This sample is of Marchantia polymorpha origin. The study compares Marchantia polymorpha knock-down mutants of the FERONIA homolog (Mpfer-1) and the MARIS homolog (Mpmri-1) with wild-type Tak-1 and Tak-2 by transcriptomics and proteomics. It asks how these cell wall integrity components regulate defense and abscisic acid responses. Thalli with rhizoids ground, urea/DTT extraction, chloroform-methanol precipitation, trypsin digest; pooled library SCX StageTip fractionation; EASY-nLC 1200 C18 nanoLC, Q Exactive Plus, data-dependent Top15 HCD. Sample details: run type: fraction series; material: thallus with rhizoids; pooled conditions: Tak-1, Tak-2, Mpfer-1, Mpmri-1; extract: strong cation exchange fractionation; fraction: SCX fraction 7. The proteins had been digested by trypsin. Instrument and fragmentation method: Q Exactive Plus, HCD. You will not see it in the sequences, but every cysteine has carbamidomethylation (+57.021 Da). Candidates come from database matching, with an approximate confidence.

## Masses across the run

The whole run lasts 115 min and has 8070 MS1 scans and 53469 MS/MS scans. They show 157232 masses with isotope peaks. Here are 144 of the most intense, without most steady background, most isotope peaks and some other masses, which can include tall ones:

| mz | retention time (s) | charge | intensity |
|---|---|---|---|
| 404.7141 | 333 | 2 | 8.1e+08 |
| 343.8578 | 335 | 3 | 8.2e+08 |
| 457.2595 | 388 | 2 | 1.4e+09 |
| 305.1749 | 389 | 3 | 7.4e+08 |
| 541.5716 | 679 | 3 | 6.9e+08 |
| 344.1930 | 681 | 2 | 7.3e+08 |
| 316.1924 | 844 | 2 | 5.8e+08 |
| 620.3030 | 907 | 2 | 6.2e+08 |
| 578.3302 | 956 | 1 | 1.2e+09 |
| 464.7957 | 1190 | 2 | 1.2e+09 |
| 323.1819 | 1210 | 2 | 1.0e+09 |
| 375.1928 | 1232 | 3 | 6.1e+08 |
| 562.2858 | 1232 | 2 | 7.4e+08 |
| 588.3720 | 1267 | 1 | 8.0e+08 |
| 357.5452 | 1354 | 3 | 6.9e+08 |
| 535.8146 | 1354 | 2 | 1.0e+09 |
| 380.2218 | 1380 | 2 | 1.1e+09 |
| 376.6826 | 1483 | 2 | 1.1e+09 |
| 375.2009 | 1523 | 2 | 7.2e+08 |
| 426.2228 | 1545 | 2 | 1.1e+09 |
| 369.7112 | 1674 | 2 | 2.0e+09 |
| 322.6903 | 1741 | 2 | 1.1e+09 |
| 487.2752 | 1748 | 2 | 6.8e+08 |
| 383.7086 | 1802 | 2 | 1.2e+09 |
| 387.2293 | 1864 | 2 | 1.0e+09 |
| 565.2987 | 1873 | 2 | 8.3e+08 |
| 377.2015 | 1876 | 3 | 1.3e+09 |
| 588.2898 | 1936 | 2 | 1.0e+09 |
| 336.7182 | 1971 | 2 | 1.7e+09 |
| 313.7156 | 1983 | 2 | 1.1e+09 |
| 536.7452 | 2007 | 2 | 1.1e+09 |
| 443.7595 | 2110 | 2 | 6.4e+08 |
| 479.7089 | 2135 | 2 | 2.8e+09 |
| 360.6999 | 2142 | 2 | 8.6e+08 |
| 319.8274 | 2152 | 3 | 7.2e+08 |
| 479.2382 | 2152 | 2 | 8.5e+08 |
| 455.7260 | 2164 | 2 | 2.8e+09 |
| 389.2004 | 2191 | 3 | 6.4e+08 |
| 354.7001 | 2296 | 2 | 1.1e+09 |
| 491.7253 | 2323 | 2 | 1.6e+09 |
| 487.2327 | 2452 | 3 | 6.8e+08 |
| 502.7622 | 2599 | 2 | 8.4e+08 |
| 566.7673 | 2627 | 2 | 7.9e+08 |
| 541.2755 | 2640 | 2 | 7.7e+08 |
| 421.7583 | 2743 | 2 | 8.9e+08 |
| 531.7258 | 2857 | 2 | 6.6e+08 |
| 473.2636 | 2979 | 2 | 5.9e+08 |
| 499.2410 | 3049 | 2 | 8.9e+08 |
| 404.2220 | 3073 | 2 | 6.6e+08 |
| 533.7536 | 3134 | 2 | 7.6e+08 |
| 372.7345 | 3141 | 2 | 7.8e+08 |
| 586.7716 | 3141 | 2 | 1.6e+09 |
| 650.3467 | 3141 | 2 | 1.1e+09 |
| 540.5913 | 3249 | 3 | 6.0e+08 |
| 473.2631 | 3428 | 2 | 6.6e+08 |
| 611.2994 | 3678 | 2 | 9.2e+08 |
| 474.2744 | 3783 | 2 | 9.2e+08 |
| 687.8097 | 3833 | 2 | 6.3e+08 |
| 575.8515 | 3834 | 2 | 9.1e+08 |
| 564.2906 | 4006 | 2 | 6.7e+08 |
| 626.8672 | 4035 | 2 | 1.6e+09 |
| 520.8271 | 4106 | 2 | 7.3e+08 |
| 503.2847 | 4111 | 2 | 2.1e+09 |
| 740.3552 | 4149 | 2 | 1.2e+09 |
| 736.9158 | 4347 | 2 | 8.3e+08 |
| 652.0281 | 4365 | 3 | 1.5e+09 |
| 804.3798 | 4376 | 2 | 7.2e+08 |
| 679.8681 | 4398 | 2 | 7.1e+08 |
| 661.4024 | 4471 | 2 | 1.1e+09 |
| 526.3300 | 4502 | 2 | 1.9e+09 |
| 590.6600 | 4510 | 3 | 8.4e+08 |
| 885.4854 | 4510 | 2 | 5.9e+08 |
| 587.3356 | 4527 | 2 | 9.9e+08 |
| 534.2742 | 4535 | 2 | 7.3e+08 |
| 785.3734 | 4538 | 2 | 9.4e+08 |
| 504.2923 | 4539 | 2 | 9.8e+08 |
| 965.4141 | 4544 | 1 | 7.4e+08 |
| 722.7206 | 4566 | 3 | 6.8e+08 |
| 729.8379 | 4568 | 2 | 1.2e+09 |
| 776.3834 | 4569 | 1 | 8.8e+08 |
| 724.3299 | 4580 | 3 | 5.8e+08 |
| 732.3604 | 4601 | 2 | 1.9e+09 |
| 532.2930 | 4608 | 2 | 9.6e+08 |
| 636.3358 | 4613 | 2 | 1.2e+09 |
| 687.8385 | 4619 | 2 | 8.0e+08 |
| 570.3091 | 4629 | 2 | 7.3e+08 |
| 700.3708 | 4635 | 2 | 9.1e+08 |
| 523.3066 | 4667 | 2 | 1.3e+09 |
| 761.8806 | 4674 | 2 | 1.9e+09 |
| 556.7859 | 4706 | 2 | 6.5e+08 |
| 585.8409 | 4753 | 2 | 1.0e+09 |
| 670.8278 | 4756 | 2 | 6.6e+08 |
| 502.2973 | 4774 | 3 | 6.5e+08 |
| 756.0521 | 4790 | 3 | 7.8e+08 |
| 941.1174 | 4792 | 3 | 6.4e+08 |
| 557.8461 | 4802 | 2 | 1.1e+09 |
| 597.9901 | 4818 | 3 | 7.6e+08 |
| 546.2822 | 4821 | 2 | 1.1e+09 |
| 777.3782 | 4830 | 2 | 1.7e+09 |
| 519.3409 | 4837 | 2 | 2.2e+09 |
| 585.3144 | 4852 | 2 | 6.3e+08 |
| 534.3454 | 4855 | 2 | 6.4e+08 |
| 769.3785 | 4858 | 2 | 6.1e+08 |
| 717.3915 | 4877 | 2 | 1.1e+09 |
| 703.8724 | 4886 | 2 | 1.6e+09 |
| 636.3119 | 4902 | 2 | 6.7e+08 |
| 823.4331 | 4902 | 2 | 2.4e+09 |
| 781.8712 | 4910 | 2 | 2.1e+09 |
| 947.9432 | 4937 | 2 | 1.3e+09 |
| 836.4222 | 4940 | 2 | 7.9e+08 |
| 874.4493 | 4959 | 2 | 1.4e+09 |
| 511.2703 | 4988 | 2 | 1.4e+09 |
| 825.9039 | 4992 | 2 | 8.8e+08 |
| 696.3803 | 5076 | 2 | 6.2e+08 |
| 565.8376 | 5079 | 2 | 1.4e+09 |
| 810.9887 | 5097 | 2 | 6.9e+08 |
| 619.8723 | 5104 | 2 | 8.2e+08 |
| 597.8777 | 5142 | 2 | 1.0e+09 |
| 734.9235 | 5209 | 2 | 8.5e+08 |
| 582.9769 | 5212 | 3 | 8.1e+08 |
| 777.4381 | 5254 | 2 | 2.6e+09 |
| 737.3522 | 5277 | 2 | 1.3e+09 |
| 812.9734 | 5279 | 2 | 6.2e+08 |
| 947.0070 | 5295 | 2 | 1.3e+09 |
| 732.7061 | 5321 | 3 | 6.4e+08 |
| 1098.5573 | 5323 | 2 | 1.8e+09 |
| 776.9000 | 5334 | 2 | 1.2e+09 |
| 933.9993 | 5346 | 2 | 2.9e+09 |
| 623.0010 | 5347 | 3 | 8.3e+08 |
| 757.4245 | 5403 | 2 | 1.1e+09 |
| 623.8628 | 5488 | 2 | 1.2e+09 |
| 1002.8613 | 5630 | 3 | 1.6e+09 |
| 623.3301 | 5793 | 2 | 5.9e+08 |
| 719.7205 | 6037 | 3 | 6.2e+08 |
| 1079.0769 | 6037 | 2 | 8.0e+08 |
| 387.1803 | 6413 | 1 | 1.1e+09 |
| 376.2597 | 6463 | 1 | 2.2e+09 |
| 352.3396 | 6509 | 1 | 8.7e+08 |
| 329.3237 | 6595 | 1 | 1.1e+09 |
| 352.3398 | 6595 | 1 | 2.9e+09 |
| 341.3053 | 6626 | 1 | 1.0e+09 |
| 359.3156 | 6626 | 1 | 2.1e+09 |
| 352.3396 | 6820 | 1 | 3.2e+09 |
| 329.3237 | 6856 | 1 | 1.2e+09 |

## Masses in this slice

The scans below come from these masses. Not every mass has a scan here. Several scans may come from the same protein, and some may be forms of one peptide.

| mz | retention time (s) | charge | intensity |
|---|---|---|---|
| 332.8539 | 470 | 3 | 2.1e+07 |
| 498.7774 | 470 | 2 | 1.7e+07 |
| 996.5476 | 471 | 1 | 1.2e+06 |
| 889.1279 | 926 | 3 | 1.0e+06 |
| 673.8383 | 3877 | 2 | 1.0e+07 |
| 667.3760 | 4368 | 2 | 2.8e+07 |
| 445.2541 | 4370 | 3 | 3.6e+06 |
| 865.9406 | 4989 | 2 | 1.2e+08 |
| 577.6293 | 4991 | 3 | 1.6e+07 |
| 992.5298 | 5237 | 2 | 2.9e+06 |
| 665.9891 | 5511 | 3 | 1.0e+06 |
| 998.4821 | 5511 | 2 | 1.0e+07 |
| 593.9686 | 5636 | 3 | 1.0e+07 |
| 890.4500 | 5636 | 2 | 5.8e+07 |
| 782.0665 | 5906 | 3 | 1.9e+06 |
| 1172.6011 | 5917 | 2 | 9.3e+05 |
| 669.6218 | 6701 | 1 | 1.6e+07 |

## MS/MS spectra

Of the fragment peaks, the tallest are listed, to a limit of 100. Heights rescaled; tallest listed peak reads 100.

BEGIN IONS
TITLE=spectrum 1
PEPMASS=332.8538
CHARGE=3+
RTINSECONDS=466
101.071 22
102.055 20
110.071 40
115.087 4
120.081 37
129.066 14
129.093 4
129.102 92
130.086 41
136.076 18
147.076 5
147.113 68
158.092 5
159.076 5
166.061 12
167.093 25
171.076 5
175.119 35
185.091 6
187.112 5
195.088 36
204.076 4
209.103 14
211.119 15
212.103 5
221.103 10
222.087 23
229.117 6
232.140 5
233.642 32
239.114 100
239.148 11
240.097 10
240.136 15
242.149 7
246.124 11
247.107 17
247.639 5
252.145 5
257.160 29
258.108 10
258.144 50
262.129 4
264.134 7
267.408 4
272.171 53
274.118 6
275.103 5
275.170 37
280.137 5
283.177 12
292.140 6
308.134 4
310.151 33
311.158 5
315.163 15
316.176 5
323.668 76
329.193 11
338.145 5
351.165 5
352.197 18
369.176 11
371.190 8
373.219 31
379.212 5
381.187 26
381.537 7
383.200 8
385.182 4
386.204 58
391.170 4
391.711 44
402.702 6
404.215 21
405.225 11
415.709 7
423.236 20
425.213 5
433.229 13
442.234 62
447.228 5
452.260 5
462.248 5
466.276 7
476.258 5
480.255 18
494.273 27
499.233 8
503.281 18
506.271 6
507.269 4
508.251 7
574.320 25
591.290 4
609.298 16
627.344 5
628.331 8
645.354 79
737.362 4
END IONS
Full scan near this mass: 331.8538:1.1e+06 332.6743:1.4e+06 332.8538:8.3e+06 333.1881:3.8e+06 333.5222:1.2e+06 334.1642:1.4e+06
Peaks accounted for: 147.11 y1; 275.17 y2; 404.22 y3; 503.28 y4; 252.15 y4^2; 574.32 y5; 645.35 y6; 391.71 y7^2; 442.23 y8^2; 352.20 b3; 423.24 b4; 494.27 b5; 247.64 b5^2; 129.10 y1-H2O; 130.09 y1-NH3; 257.16 y2-H2O; 258.14 y2-NH3; 386.20 y3-H2O; 627.34 y6-H2O; 628.33 y6-NH3; 383.20 y7-NH3^2; 433.23 y8-H2O^2; 405.23 b4-H2O; 476.26 b5-H2O; 466.28 a5; 242.15 AAV internal; 292.14 THA-H2O internal; 310.15 THA internal; 371.19 AAVE internal; 379.21 HAAV internal; 381.19 THAA internal; 101.07 Q immonium; 102.06 E immonium; 110.07 H immonium
Proposed peptide: LTHAAVEQK (confident, 99%)
Protein: UspA domain-containing protein (AXG93_3817s1360, A0A176W1T9)

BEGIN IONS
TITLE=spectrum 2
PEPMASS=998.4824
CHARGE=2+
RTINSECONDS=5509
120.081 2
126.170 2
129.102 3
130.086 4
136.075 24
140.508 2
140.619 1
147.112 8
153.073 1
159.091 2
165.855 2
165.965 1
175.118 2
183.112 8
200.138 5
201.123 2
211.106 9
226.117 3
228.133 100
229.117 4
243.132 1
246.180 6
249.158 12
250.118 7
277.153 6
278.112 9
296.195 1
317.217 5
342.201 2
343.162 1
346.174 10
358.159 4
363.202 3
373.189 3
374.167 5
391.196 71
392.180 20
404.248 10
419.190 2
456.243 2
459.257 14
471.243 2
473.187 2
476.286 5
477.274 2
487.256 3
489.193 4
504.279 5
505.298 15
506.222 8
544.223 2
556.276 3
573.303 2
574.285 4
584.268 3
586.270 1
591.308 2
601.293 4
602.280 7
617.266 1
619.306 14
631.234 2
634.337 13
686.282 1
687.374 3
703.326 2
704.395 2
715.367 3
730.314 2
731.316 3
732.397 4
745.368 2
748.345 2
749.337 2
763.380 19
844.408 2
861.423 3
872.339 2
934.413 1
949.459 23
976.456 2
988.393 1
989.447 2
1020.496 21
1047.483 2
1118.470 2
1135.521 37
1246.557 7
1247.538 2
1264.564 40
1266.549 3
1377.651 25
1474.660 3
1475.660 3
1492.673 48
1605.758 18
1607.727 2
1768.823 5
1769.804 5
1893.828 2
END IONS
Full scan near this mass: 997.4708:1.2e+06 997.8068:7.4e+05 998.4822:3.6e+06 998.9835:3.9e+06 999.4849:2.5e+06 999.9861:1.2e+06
Peaks accounted for: 147.11 y1; 246.18 y2; 317.22 y3; 404.25 y4; 505.30 y5; 634.34 y6; 763.38 y7; 949.46 y8; 1020.50 y9; 1135.52 y10; 1264.56 y11; 1377.65 y12; 1492.67 y13; 1605.76 y14; 1768.82 y15; 228.13 b2; 391.20 b3; 504.28 b4; 619.31 b5; 976.46 b8; 129.10 y1-H2O; 130.09 y1-NH3; 745.37 y7-H2O; 1246.56 y11-H2O; 1247.54 y11-NH3; 1475.66 y13-NH3; 211.11 b2-NH3; 373.19 b3-H2O; 374.17 b3-NH3; 487.26 b4-NH3; 601.29 b5-H2O; 602.28 b5-NH3; 715.37 b6-NH3; 844.41 b7-NH3; 200.14 a2; 363.20 a3; 476.29 a4; 591.31 a5; 201.12 LD-CO internal; 229.12 LD internal; 243.13 LE internal; 249.16 YL-CO internal; 250.12 NY-CO internal; 277.15 YL internal; 278.11 NY internal; 342.20 LDL internal; 358.16 DLE internal; 392.18 YLD internal; 471.24 LDLE internal; 473.19 DLED internal; 506.22 NYLD internal; 136.08 Y immonium; 159.09 W immonium
Proposed peptide: LNYLDLEDAWEETSAVK (confident, 99%)
Protein: Plant heme peroxidase family profile domain-containing protein (AXG93_4031s1180, A0A176WD76)

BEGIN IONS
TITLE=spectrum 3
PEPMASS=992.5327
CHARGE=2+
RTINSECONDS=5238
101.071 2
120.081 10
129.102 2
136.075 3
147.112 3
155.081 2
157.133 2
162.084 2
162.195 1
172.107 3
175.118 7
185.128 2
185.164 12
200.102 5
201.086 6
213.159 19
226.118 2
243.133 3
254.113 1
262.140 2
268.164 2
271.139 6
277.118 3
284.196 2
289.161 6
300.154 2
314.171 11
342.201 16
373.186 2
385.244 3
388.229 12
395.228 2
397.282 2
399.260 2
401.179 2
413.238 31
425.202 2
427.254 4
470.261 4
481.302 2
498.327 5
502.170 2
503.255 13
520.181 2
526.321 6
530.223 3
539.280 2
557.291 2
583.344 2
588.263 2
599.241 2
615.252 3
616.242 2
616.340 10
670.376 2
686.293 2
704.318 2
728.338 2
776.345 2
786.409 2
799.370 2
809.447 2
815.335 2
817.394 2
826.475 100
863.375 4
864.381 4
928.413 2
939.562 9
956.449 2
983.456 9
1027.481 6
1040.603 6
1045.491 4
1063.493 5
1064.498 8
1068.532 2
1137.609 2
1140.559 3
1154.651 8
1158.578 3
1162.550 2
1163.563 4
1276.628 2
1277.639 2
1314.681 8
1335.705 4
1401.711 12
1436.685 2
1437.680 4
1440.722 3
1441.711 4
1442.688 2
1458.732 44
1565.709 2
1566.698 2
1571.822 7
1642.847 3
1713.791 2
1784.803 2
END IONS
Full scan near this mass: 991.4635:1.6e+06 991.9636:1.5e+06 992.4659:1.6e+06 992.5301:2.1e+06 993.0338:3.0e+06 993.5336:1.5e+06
Peaks accounted for: 175.12 y1; 289.16 y2; 388.23 y3; 503.26 y4; 616.34 y5; 826.48 y7; 939.56 y8; 1040.60 y9; 1154.65 y10; 1314.68 y11; 1401.71 y12; 1458.73 y13; 1571.82 y14; 786.41 y14^2; 1642.85 y15; 213.16 b2; 342.20 b3; 413.24 b4; 526.32 b5; 583.34 b6; 670.38 b7; 1045.49 b10; 1158.58 b11; 809.45 y7-NH3; 1440.72 y13-H2O; 1441.71 y13-NH3; 395.23 b4-H2O; 1027.48 b10-H2O; 1140.56 b11-H2O; 185.16 a2; 385.24 a4; 498.33 a5; 157.13 AI-CO internal; 185.13 AI internal; 201.09 EA internal; 243.13 LE internal; 314.17 LEA internal; 427.25 LEAI internal
Proposed peptide: VLEAIGSCNTIPILDVNR (confident, 99%)
Protein: Plant heme peroxidase family profile domain-containing protein (AXG93_4031s1180, A0A176WD76)

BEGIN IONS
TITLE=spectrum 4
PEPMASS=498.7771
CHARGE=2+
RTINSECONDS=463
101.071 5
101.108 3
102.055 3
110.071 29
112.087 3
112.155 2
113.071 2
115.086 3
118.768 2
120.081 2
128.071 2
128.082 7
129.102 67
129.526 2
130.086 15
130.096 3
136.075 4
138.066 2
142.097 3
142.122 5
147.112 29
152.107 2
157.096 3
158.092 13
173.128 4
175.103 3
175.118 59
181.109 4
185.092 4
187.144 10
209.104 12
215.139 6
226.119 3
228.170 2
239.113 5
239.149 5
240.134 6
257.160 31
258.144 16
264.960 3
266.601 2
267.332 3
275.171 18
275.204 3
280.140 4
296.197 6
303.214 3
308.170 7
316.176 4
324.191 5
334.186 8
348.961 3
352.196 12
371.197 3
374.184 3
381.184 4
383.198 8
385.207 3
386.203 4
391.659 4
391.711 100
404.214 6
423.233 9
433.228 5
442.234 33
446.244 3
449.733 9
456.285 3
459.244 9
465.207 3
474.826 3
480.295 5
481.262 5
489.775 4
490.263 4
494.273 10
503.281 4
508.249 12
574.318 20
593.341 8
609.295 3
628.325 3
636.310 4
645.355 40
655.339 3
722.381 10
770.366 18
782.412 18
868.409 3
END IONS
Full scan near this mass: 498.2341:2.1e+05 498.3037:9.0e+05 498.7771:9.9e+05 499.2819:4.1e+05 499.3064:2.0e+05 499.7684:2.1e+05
Same neutral mass as scan 1, in a different charge state and at about the same time. Shared peaks include scan 1's y1, y2, y3, y4, y5, y6, y7^2 and y8^2.
Peaks accounted for: 147.11 y1; 275.17 y2; 404.21 y3; 503.28 y4; 574.32 y5; 645.36 y6; 782.41 y7; 391.71 y7^2; 442.23 y8^2; 215.14 b2; 352.20 b3; 423.23 b4; 494.27 b5; 593.34 b6; 722.38 b7; 129.10 y1-H2O; 130.09 y1-NH3; 257.16 y2-H2O; 258.14 y2-NH3; 386.20 y3-H2O; 628.33 y6-NH3; 383.20 y7-NH3^2; 433.23 y8-H2O^2; 334.19 b3-H2O; 187.14 a2; 489.78 p-H2O^2; 490.26 p-NH3^2; 181.11 HA-CO internal; 209.10 HA internal; 239.11 TH internal; 280.14 HAA internal; 381.18 THAA internal; 101.07 Q immonium; 101.11 K immonium; 102.06 E immonium; 110.07 H immonium
Proposed peptide: LTHAAVEQK (confident, 99%)
Protein: UspA domain-containing protein (AXG93_3817s1360, A0A176W1T9)

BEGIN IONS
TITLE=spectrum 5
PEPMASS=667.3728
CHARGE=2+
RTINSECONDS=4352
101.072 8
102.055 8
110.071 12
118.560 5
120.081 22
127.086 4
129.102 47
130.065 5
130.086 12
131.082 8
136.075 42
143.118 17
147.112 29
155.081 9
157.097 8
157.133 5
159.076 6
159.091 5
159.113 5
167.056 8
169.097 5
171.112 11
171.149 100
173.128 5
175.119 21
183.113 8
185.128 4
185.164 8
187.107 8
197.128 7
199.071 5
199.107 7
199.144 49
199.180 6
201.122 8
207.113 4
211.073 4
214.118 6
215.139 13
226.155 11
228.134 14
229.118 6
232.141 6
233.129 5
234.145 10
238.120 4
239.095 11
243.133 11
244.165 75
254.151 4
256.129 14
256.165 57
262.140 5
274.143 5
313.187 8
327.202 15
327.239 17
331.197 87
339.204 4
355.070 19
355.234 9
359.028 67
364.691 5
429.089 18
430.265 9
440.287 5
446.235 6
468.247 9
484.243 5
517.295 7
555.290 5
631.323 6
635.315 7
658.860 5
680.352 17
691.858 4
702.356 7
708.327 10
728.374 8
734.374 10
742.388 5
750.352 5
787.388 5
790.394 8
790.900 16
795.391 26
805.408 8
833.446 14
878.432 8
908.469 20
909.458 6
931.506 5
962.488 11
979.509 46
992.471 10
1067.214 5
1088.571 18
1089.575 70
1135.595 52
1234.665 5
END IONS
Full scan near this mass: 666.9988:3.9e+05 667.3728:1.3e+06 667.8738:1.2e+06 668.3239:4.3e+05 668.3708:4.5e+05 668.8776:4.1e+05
Peaks accounted for: 147.11 y1; 234.15 y2; 331.20 y3; 430.27 y4; 517.30 y5; 795.39 y7; 908.47 y8; 979.51 y9; 1135.60 y11; 1234.67 y12; 199.14 b2; 256.17 b3; 355.23 b4; 129.10 y1-H2O; 130.09 y1-NH3; 313.19 y3-H2O; 962.49 y9-NH3; 171.15 a2; 327.24 a4; 658.86 p-NH3^2; 143.12 VA-CO internal; 157.10 VG internal; 157.13 AL-CO internal; 159.11 SV-CO internal; 169.10 SV-H2O internal; 171.11 VA internal; 185.13 AL internal; 187.11 SV internal; 197.13 VP internal; 201.12 LD-CO internal; 228.13 GVA internal; 229.12 LD internal; 327.20 VGVA internal; 136.08 Y immonium
Proposed peptide: VVGVALDYSVPSK (confident, 99%)
Protein: UspA domain-containing protein (AXG93_3817s1360, A0A176W1T9)

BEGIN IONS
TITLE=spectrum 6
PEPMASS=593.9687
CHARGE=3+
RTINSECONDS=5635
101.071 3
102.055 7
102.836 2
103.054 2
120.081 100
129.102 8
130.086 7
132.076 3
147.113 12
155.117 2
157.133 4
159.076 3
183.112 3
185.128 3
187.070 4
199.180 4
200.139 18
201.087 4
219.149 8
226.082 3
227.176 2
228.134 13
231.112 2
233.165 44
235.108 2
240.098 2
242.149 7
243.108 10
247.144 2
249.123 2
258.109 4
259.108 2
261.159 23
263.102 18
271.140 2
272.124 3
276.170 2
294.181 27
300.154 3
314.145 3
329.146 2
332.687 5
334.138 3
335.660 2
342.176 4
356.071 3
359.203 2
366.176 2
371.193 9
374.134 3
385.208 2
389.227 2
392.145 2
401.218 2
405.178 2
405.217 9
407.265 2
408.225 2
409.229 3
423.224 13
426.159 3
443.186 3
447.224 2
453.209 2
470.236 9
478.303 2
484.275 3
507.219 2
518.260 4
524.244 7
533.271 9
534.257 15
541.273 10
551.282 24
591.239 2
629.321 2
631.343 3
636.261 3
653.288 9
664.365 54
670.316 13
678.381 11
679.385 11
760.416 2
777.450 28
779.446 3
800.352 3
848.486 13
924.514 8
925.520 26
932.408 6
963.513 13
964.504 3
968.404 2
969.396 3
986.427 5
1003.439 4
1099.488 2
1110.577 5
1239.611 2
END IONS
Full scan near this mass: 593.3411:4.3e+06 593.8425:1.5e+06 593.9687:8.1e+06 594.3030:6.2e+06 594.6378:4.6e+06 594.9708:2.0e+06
Peaks accounted for: 147.11 y1; 294.18 y2; 423.22 y3; 551.28 y4; 664.37 y5; 332.69 y5^2; 777.45 y6; 389.23 y6^2; 848.49 y7; 963.51 y8; 1110.58 y9; 518.26 y13^3; 228.13 b2; 342.18 b3; 470.24 b4; 541.27 b5; 670.32 b6; 932.41 b8; 1003.44 b9; 129.10 y1-H2O; 130.09 y1-NH3; 276.17 y2-H2O; 405.22 y3-H2O; 533.27 y4-H2O; 534.26 y4-NH3; 760.42 y6-NH3; 453.21 b4-NH3; 524.24 b5-NH3; 653.29 b6-NH3; 800.35 b7-NH3; 986.43 b9-NH3; 200.14 a2; 157.13 AL-CO internal; 159.08 DA-CO internal; 185.13 AL internal; 187.07 DA internal; 199.18 LL-CO internal; 201.09 AE internal; 227.18 LL internal; 235.11 FD-CO internal; 240.10 QE-H2O internal; 242.15 LQ internal; 243.11 NQ internal; 258.11 QE internal; 263.10 FD internal; 300.15 DAL internal; 314.15 NQA internal; 329.15 QAE internal; 334.14 FDA internal; 371.19 LQE internal; 374.13 EFD-H2O internal; 392.15 EFD internal; 405.18 QEF internal; 443.19 NQAE internal; 447.22 FDAL internal; 484.28 LLQE internal; 101.07 Q immonium; 102.06 E immonium; 120.08 F immonium
Proposed peptide: NLNQAEFDALLQEFK (confident, 99%)
Protein: magnesium-protoporphyrin IX monomethyl ester (oxidative) cyclase (AXG93_3884s1390, A0A176WAM2)
Likely interfering peptide: FLFVAEAIFK [z=2] - 261.16 b2; 407.27 y3; 408.23 b3; 478.30 y4; 678.38 y6; 924.51 y8

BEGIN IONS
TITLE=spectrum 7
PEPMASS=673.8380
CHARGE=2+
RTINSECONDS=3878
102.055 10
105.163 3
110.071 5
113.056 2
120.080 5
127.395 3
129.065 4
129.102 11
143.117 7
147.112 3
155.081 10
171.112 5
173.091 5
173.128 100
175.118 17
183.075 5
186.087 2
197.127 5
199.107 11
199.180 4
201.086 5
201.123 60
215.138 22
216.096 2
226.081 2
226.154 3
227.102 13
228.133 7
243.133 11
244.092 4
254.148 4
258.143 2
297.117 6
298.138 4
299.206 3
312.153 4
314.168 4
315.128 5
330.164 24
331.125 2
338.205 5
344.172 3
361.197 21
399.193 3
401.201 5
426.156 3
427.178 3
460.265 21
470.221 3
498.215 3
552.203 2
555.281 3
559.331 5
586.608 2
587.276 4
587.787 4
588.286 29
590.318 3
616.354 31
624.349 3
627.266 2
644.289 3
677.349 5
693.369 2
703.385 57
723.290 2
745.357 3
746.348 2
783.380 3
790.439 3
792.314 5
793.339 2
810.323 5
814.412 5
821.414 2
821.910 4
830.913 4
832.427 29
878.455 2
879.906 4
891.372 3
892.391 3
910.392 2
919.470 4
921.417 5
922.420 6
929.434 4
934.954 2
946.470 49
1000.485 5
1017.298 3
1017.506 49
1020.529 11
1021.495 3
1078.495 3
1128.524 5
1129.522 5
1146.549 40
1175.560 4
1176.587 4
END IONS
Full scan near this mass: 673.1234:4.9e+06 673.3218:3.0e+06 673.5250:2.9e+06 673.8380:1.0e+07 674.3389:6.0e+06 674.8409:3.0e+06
Peaks accounted for: 175.12 y1; 361.20 y2; 460.27 y3; 559.33 y4; 616.35 y5; 703.39 y6; 832.43 y7; 946.47 y8; 1017.51 y9; 1146.55 y10; 201.12 b2; 330.16 b3; 401.20 b4; 644.29 b6; 344.17 y2-NH3; 814.41 y7-H2O; 1000.49 y9-NH3; 1129.52 y10-NH3; 312.15 b3-H2O; 498.22 b5-NH3; 627.27 b6-NH3; 173.13 a2; 173.09 EA-CO internal; 183.08 EA-H2O internal; 186.09 AN internal; 201.09 EA internal; 215.14 LE-CO internal; 216.10 NE-CO internal; 226.08 NE-H2O internal; 243.13 LE internal; 244.09 NE internal; 297.12 EAN-H2O internal; 314.17 LEA internal; 315.13 EAN internal; 331.13 NES internal; 102.06 E immonium
Proposed peptide: SLEANESGVVWR (confident, 99%)
Protein: Plant heme peroxidase family profile domain-containing protein (AXG93_4031s1180, A0A176WD76)

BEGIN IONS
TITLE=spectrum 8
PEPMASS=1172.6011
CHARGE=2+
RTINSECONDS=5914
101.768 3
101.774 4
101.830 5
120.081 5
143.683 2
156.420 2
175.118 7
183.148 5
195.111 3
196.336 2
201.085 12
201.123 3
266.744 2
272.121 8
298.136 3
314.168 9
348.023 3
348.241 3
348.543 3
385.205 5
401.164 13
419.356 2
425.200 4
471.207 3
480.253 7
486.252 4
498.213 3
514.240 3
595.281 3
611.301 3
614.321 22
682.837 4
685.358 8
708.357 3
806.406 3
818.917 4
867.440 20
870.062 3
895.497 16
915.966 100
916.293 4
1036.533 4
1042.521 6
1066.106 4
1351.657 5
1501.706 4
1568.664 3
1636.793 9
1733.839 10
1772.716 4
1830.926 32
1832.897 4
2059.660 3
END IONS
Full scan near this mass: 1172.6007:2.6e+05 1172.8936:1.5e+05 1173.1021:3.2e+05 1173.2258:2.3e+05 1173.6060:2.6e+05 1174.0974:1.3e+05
Peaks accounted for: 175.12 y1; 480.25 y4; 595.28 y5; 1036.53 y9; 818.92 y14^2; 867.44 y15^2; 1830.93 y16; 915.97 y16^2; 201.09 b2; 272.12 b3; 401.16 b4; 514.24 b5; 611.30 b6; 708.36 b7; 1636.79 b15; 486.25 a5; 195.11 PP internal; 314.17 AEL internal; 120.08 F immonium
Proposed peptide: AEAELPPPEFQVSQLIDSFAR (probable, 90%)
Protein: a variant or close relative of Plant heme peroxidase family profile domain-containing protein (AXG93_4031s1180, A0A176WD76)

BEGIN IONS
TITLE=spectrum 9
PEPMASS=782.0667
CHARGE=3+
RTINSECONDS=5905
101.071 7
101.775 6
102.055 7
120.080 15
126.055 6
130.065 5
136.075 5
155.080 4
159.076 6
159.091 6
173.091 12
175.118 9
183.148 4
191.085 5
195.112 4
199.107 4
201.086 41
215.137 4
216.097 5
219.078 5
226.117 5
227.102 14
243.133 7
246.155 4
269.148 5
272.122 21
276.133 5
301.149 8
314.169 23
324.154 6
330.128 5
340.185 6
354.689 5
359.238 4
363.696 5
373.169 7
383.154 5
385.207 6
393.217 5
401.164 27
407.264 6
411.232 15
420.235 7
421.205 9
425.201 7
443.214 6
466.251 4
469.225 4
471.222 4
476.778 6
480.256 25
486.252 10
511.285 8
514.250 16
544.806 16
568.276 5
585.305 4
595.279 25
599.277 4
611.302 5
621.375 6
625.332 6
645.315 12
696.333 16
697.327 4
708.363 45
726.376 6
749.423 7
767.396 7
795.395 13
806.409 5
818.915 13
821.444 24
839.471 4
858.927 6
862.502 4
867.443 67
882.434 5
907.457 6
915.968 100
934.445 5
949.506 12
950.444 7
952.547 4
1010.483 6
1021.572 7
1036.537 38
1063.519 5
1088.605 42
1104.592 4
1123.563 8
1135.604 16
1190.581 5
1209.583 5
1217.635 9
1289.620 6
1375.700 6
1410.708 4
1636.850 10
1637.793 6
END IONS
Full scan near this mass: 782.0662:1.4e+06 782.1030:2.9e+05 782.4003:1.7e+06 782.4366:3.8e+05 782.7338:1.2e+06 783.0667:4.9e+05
Same neutral mass as scan 8, in a different charge state and at about the same time. Shared peaks include scan 8's b7, y1, y4, y5, y9, y14^2, y15^2 and y16^2.
Peaks accounted for: 175.12 y1; 246.16 y2; 393.22 y3; 480.26 y4; 595.28 y5; 354.69 y6^2; 821.44 y7; 411.23 y7^2; 949.51 y8; 1036.54 y9; 1135.60 y10; 818.92 y14^2; 867.44 y15^2; 915.97 y16^2; 201.09 b2; 272.12 b3; 401.16 b4; 514.25 b5; 611.30 b6; 708.36 b7; 934.45 b9; 1209.58 b11; 466.25 y8-H2O^2; 858.93 y15-NH3^2; 907.46 y16-NH3^2; 383.15 b4-H2O; 1063.52 b10-H2O; 173.09 a2; 373.17 a4; 486.25 a5; 195.11 PP internal; 199.11 PE-CO internal; 215.14 EL-CO internal; 216.10 SQ internal; 227.10 PE internal; 243.13 EL internal; 276.13 FQ internal; 314.17 AEL internal; 324.15 PPE internal; 330.13 EAE internal; 340.19 ELP internal; 421.21 PPPE internal; 443.21 EAEL internal; 471.22 PPEF internal; 568.28 PPPEF internal; 599.28 PPEFQ internal; 696.33 PPPEFQ internal; 101.07 Q immonium; 102.06 E immonium; 120.08 F immonium
Proposed peptide: AEAELPPPEFQVSQLIDSFAR (confident, 99%)
Protein: a variant or close relative of Plant heme peroxidase family profile domain-containing protein (AXG93_4031s1180, A0A176WD76)

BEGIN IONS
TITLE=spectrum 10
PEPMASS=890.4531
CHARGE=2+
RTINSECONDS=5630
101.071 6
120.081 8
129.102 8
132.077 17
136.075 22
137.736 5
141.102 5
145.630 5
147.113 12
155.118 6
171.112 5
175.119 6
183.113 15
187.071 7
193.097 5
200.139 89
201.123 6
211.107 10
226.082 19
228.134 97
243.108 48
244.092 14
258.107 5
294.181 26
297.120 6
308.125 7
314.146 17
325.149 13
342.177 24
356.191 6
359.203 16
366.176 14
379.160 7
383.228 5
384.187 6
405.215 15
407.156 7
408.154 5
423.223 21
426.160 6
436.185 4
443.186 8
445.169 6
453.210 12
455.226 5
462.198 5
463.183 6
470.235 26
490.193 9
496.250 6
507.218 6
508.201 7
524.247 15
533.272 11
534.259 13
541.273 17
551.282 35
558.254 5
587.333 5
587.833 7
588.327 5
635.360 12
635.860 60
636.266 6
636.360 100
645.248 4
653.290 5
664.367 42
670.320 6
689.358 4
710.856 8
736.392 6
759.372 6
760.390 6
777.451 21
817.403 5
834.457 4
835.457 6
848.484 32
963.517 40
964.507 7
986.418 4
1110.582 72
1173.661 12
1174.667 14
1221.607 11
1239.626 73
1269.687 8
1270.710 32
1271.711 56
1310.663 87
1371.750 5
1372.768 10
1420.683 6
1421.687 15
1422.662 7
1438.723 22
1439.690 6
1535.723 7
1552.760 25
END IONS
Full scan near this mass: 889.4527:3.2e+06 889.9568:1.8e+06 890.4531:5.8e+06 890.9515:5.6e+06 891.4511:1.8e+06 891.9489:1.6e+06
Same neutral mass as scan 6, at another charge and at about the same time. The peaks in common include scan 6's y2, y3, y4, y5, y6, y7, y8 and y9.
Peaks accounted for: 147.11 y1; 294.18 y2; 423.22 y3; 551.28 y4; 664.37 y5; 777.45 y6; 848.48 y7; 963.52 y8; 1110.58 y9; 1239.63 y10; 1310.66 y11; 1438.72 y12; 1552.76 y13; 228.13 b2; 342.18 b3; 470.24 b4; 541.27 b5; 670.32 b6; 129.10 y1-H2O; 405.22 y3-H2O; 533.27 y4-H2O; 534.26 y4-NH3; 1221.61 y10-H2O; 1421.69 y12-NH3; 710.86 y12-H2O^2; 211.11 b2-NH3; 325.15 b3-NH3; 453.21 b4-NH3; 524.25 b5-NH3; 653.29 b6-NH3; 986.42 b9-NH3; 200.14 a2; 187.07 DA internal; 243.11 NQ internal; 258.11 QE internal; 314.15 NQA internal; 356.19 LNQ internal; 443.19 NQAE internal; 463.18 AEFD internal; 101.07 Q immonium; 120.08 F immonium
Proposed peptide: NLNQAEFDALLQEFK (confident, 99%)
Protein: magnesium-protoporphyrin IX monomethyl ester (oxidative) cyclase (AXG93_3884s1390, A0A176WAM2)

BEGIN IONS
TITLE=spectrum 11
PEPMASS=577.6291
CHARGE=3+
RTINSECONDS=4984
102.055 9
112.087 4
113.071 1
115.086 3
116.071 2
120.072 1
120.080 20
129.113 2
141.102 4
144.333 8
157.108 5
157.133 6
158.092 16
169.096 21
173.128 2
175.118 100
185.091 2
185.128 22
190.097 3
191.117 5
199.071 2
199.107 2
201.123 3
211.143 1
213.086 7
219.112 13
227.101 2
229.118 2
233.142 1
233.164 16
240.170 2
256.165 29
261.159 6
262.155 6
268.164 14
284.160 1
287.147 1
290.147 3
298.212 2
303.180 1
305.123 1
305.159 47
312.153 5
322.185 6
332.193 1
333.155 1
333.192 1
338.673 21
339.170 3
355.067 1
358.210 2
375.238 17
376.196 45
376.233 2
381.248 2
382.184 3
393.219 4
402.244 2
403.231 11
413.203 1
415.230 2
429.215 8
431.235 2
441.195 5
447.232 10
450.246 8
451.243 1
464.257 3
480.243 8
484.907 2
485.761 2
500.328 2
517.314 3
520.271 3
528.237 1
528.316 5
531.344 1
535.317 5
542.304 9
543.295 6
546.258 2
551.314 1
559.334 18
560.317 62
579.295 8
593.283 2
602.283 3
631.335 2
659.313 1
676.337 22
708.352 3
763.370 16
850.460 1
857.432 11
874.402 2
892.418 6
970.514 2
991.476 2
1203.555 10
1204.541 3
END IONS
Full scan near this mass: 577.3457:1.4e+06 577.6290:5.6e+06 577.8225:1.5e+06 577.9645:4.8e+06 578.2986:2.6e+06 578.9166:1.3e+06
Peaks accounted for: 175.12 y1; 303.18 y2; 450.25 y3; 290.15 y4^2; 676.34 y5; 338.67 y5^2; 763.37 y6; 382.18 y6^2; 892.42 y7; 991.48 y8; 1203.56 y10; 602.28 y10^2; 261.16 b2; 358.21 b3; 528.32 b5; 157.11 y1-H2O; 158.09 y1-NH3; 659.31 y5-NH3; 874.40 y7-H2O; 593.28 y10-H2O^2; 233.16 a2; 268.16 PAV internal; 312.15 VPD internal; 413.20 VESP internal; 415.23 FPAV internal; 441.20 PDVE internal; 480.24 PAVPD internal; 102.06 E immonium; 112.09 R-NH3 immonium; 120.08 F immonium; 129.11 R immonium
Proposed peptide: IFPAVPDVESPEFQR (confident, 99%)
Protein: magnesium-protoporphyrin IX monomethyl ester (oxidative) cyclase (AXG93_3884s1390, A0A176WAM2)
Likely interfering peptide: IALPEDLLDR [z=2] - 185.13 b2; 298.21 b3; 403.23 y3; 631.34 y5; 857.43 y7; 970.51 y8

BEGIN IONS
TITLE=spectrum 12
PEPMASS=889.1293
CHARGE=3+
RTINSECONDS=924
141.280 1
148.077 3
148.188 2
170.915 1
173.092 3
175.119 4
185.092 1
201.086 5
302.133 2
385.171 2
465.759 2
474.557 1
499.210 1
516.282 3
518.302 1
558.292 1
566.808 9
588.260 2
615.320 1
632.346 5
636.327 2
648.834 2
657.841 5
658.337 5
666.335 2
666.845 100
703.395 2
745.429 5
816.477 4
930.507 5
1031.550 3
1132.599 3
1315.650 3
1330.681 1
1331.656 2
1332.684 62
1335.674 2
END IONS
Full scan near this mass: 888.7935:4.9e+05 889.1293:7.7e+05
Peaks accounted for: no assignments
Proposed peptide: unknown

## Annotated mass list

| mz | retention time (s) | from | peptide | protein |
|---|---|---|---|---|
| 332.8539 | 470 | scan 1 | LTHAAVEQK | UspA domain-containing protein (A0A176W1T9) |
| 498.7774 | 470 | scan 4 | LTHAAVEQK | UspA domain-containing protein (A0A176W1T9) |
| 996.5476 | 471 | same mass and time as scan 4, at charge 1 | LTHAAVEQK | UspA domain-containing protein (A0A176W1T9) |
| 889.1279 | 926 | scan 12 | no label | - |
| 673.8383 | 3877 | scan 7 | SLEANESGVVWR | Plant heme peroxidase family profile domain-containing protein (A0A176WD76) |
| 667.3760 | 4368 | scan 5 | VVGVALDYSVPSK | UspA domain-containing protein (A0A176W1T9) |
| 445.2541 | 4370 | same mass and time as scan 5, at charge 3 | VVGVALDYSVPSK | UspA domain-containing protein (A0A176W1T9) |
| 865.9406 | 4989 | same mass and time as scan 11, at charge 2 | IFPAVPDVESPEFQR | magnesium-protoporphyrin IX monomethyl ester (oxidative) cyclase (A0A176WAM2) |
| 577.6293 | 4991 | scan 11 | IFPAVPDVESPEFQR | magnesium-protoporphyrin IX monomethyl ester (oxidative) cyclase (A0A176WAM2) |
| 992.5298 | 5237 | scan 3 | VLEAIGSCNTIPILDVNR | Plant heme peroxidase family profile domain-containing protein (A0A176WD76) |
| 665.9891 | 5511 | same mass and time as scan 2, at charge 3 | LNYLDLEDAWEETSAVK | Plant heme peroxidase family profile domain-containing protein (A0A176WD76) |
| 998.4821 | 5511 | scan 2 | LNYLDLEDAWEETSAVK | Plant heme peroxidase family profile domain-containing protein (A0A176WD76) |
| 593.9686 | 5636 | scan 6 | NLNQAEFDALLQEFK | magnesium-protoporphyrin IX monomethyl ester (oxidative) cyclase (A0A176WAM2) |
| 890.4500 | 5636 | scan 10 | NLNQAEFDALLQEFK | magnesium-protoporphyrin IX monomethyl ester (oxidative) cyclase (A0A176WAM2) |
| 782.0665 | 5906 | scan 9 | AEAELPPPEFQVSQLIDSFAR | a variant or close relative of Plant heme peroxidase family profile domain-containing protein (A0A176WD76) |
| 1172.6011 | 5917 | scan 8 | AEAELPPPEFQVSQLIDSFAR | a variant or close relative of Plant heme peroxidase family profile domain-containing protein (A0A176WD76) |
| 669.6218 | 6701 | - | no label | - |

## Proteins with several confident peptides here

- Scans 1, 4 and 5: 2 peptides of UspA domain-containing protein (AXG93_3817s1360, A0A176W1T9). These scans cover residues 155-167 and 261-269 of its 313 residues.
- Scans 2, 3, 7, 8 and 9: 4 peptides of Plant heme peroxidase family profile domain-containing protein (AXG93_4031s1180, A0A176WD76) or of its close relatives.
- Scans 6, 10 and 11: 2 peptides of magnesium-protoporphyrin IX monomethyl ester (oxidative) cyclase (AXG93_3884s1390, A0A176WAM2). These scans cover residues 95-109 and 336-350 of its 415 residues.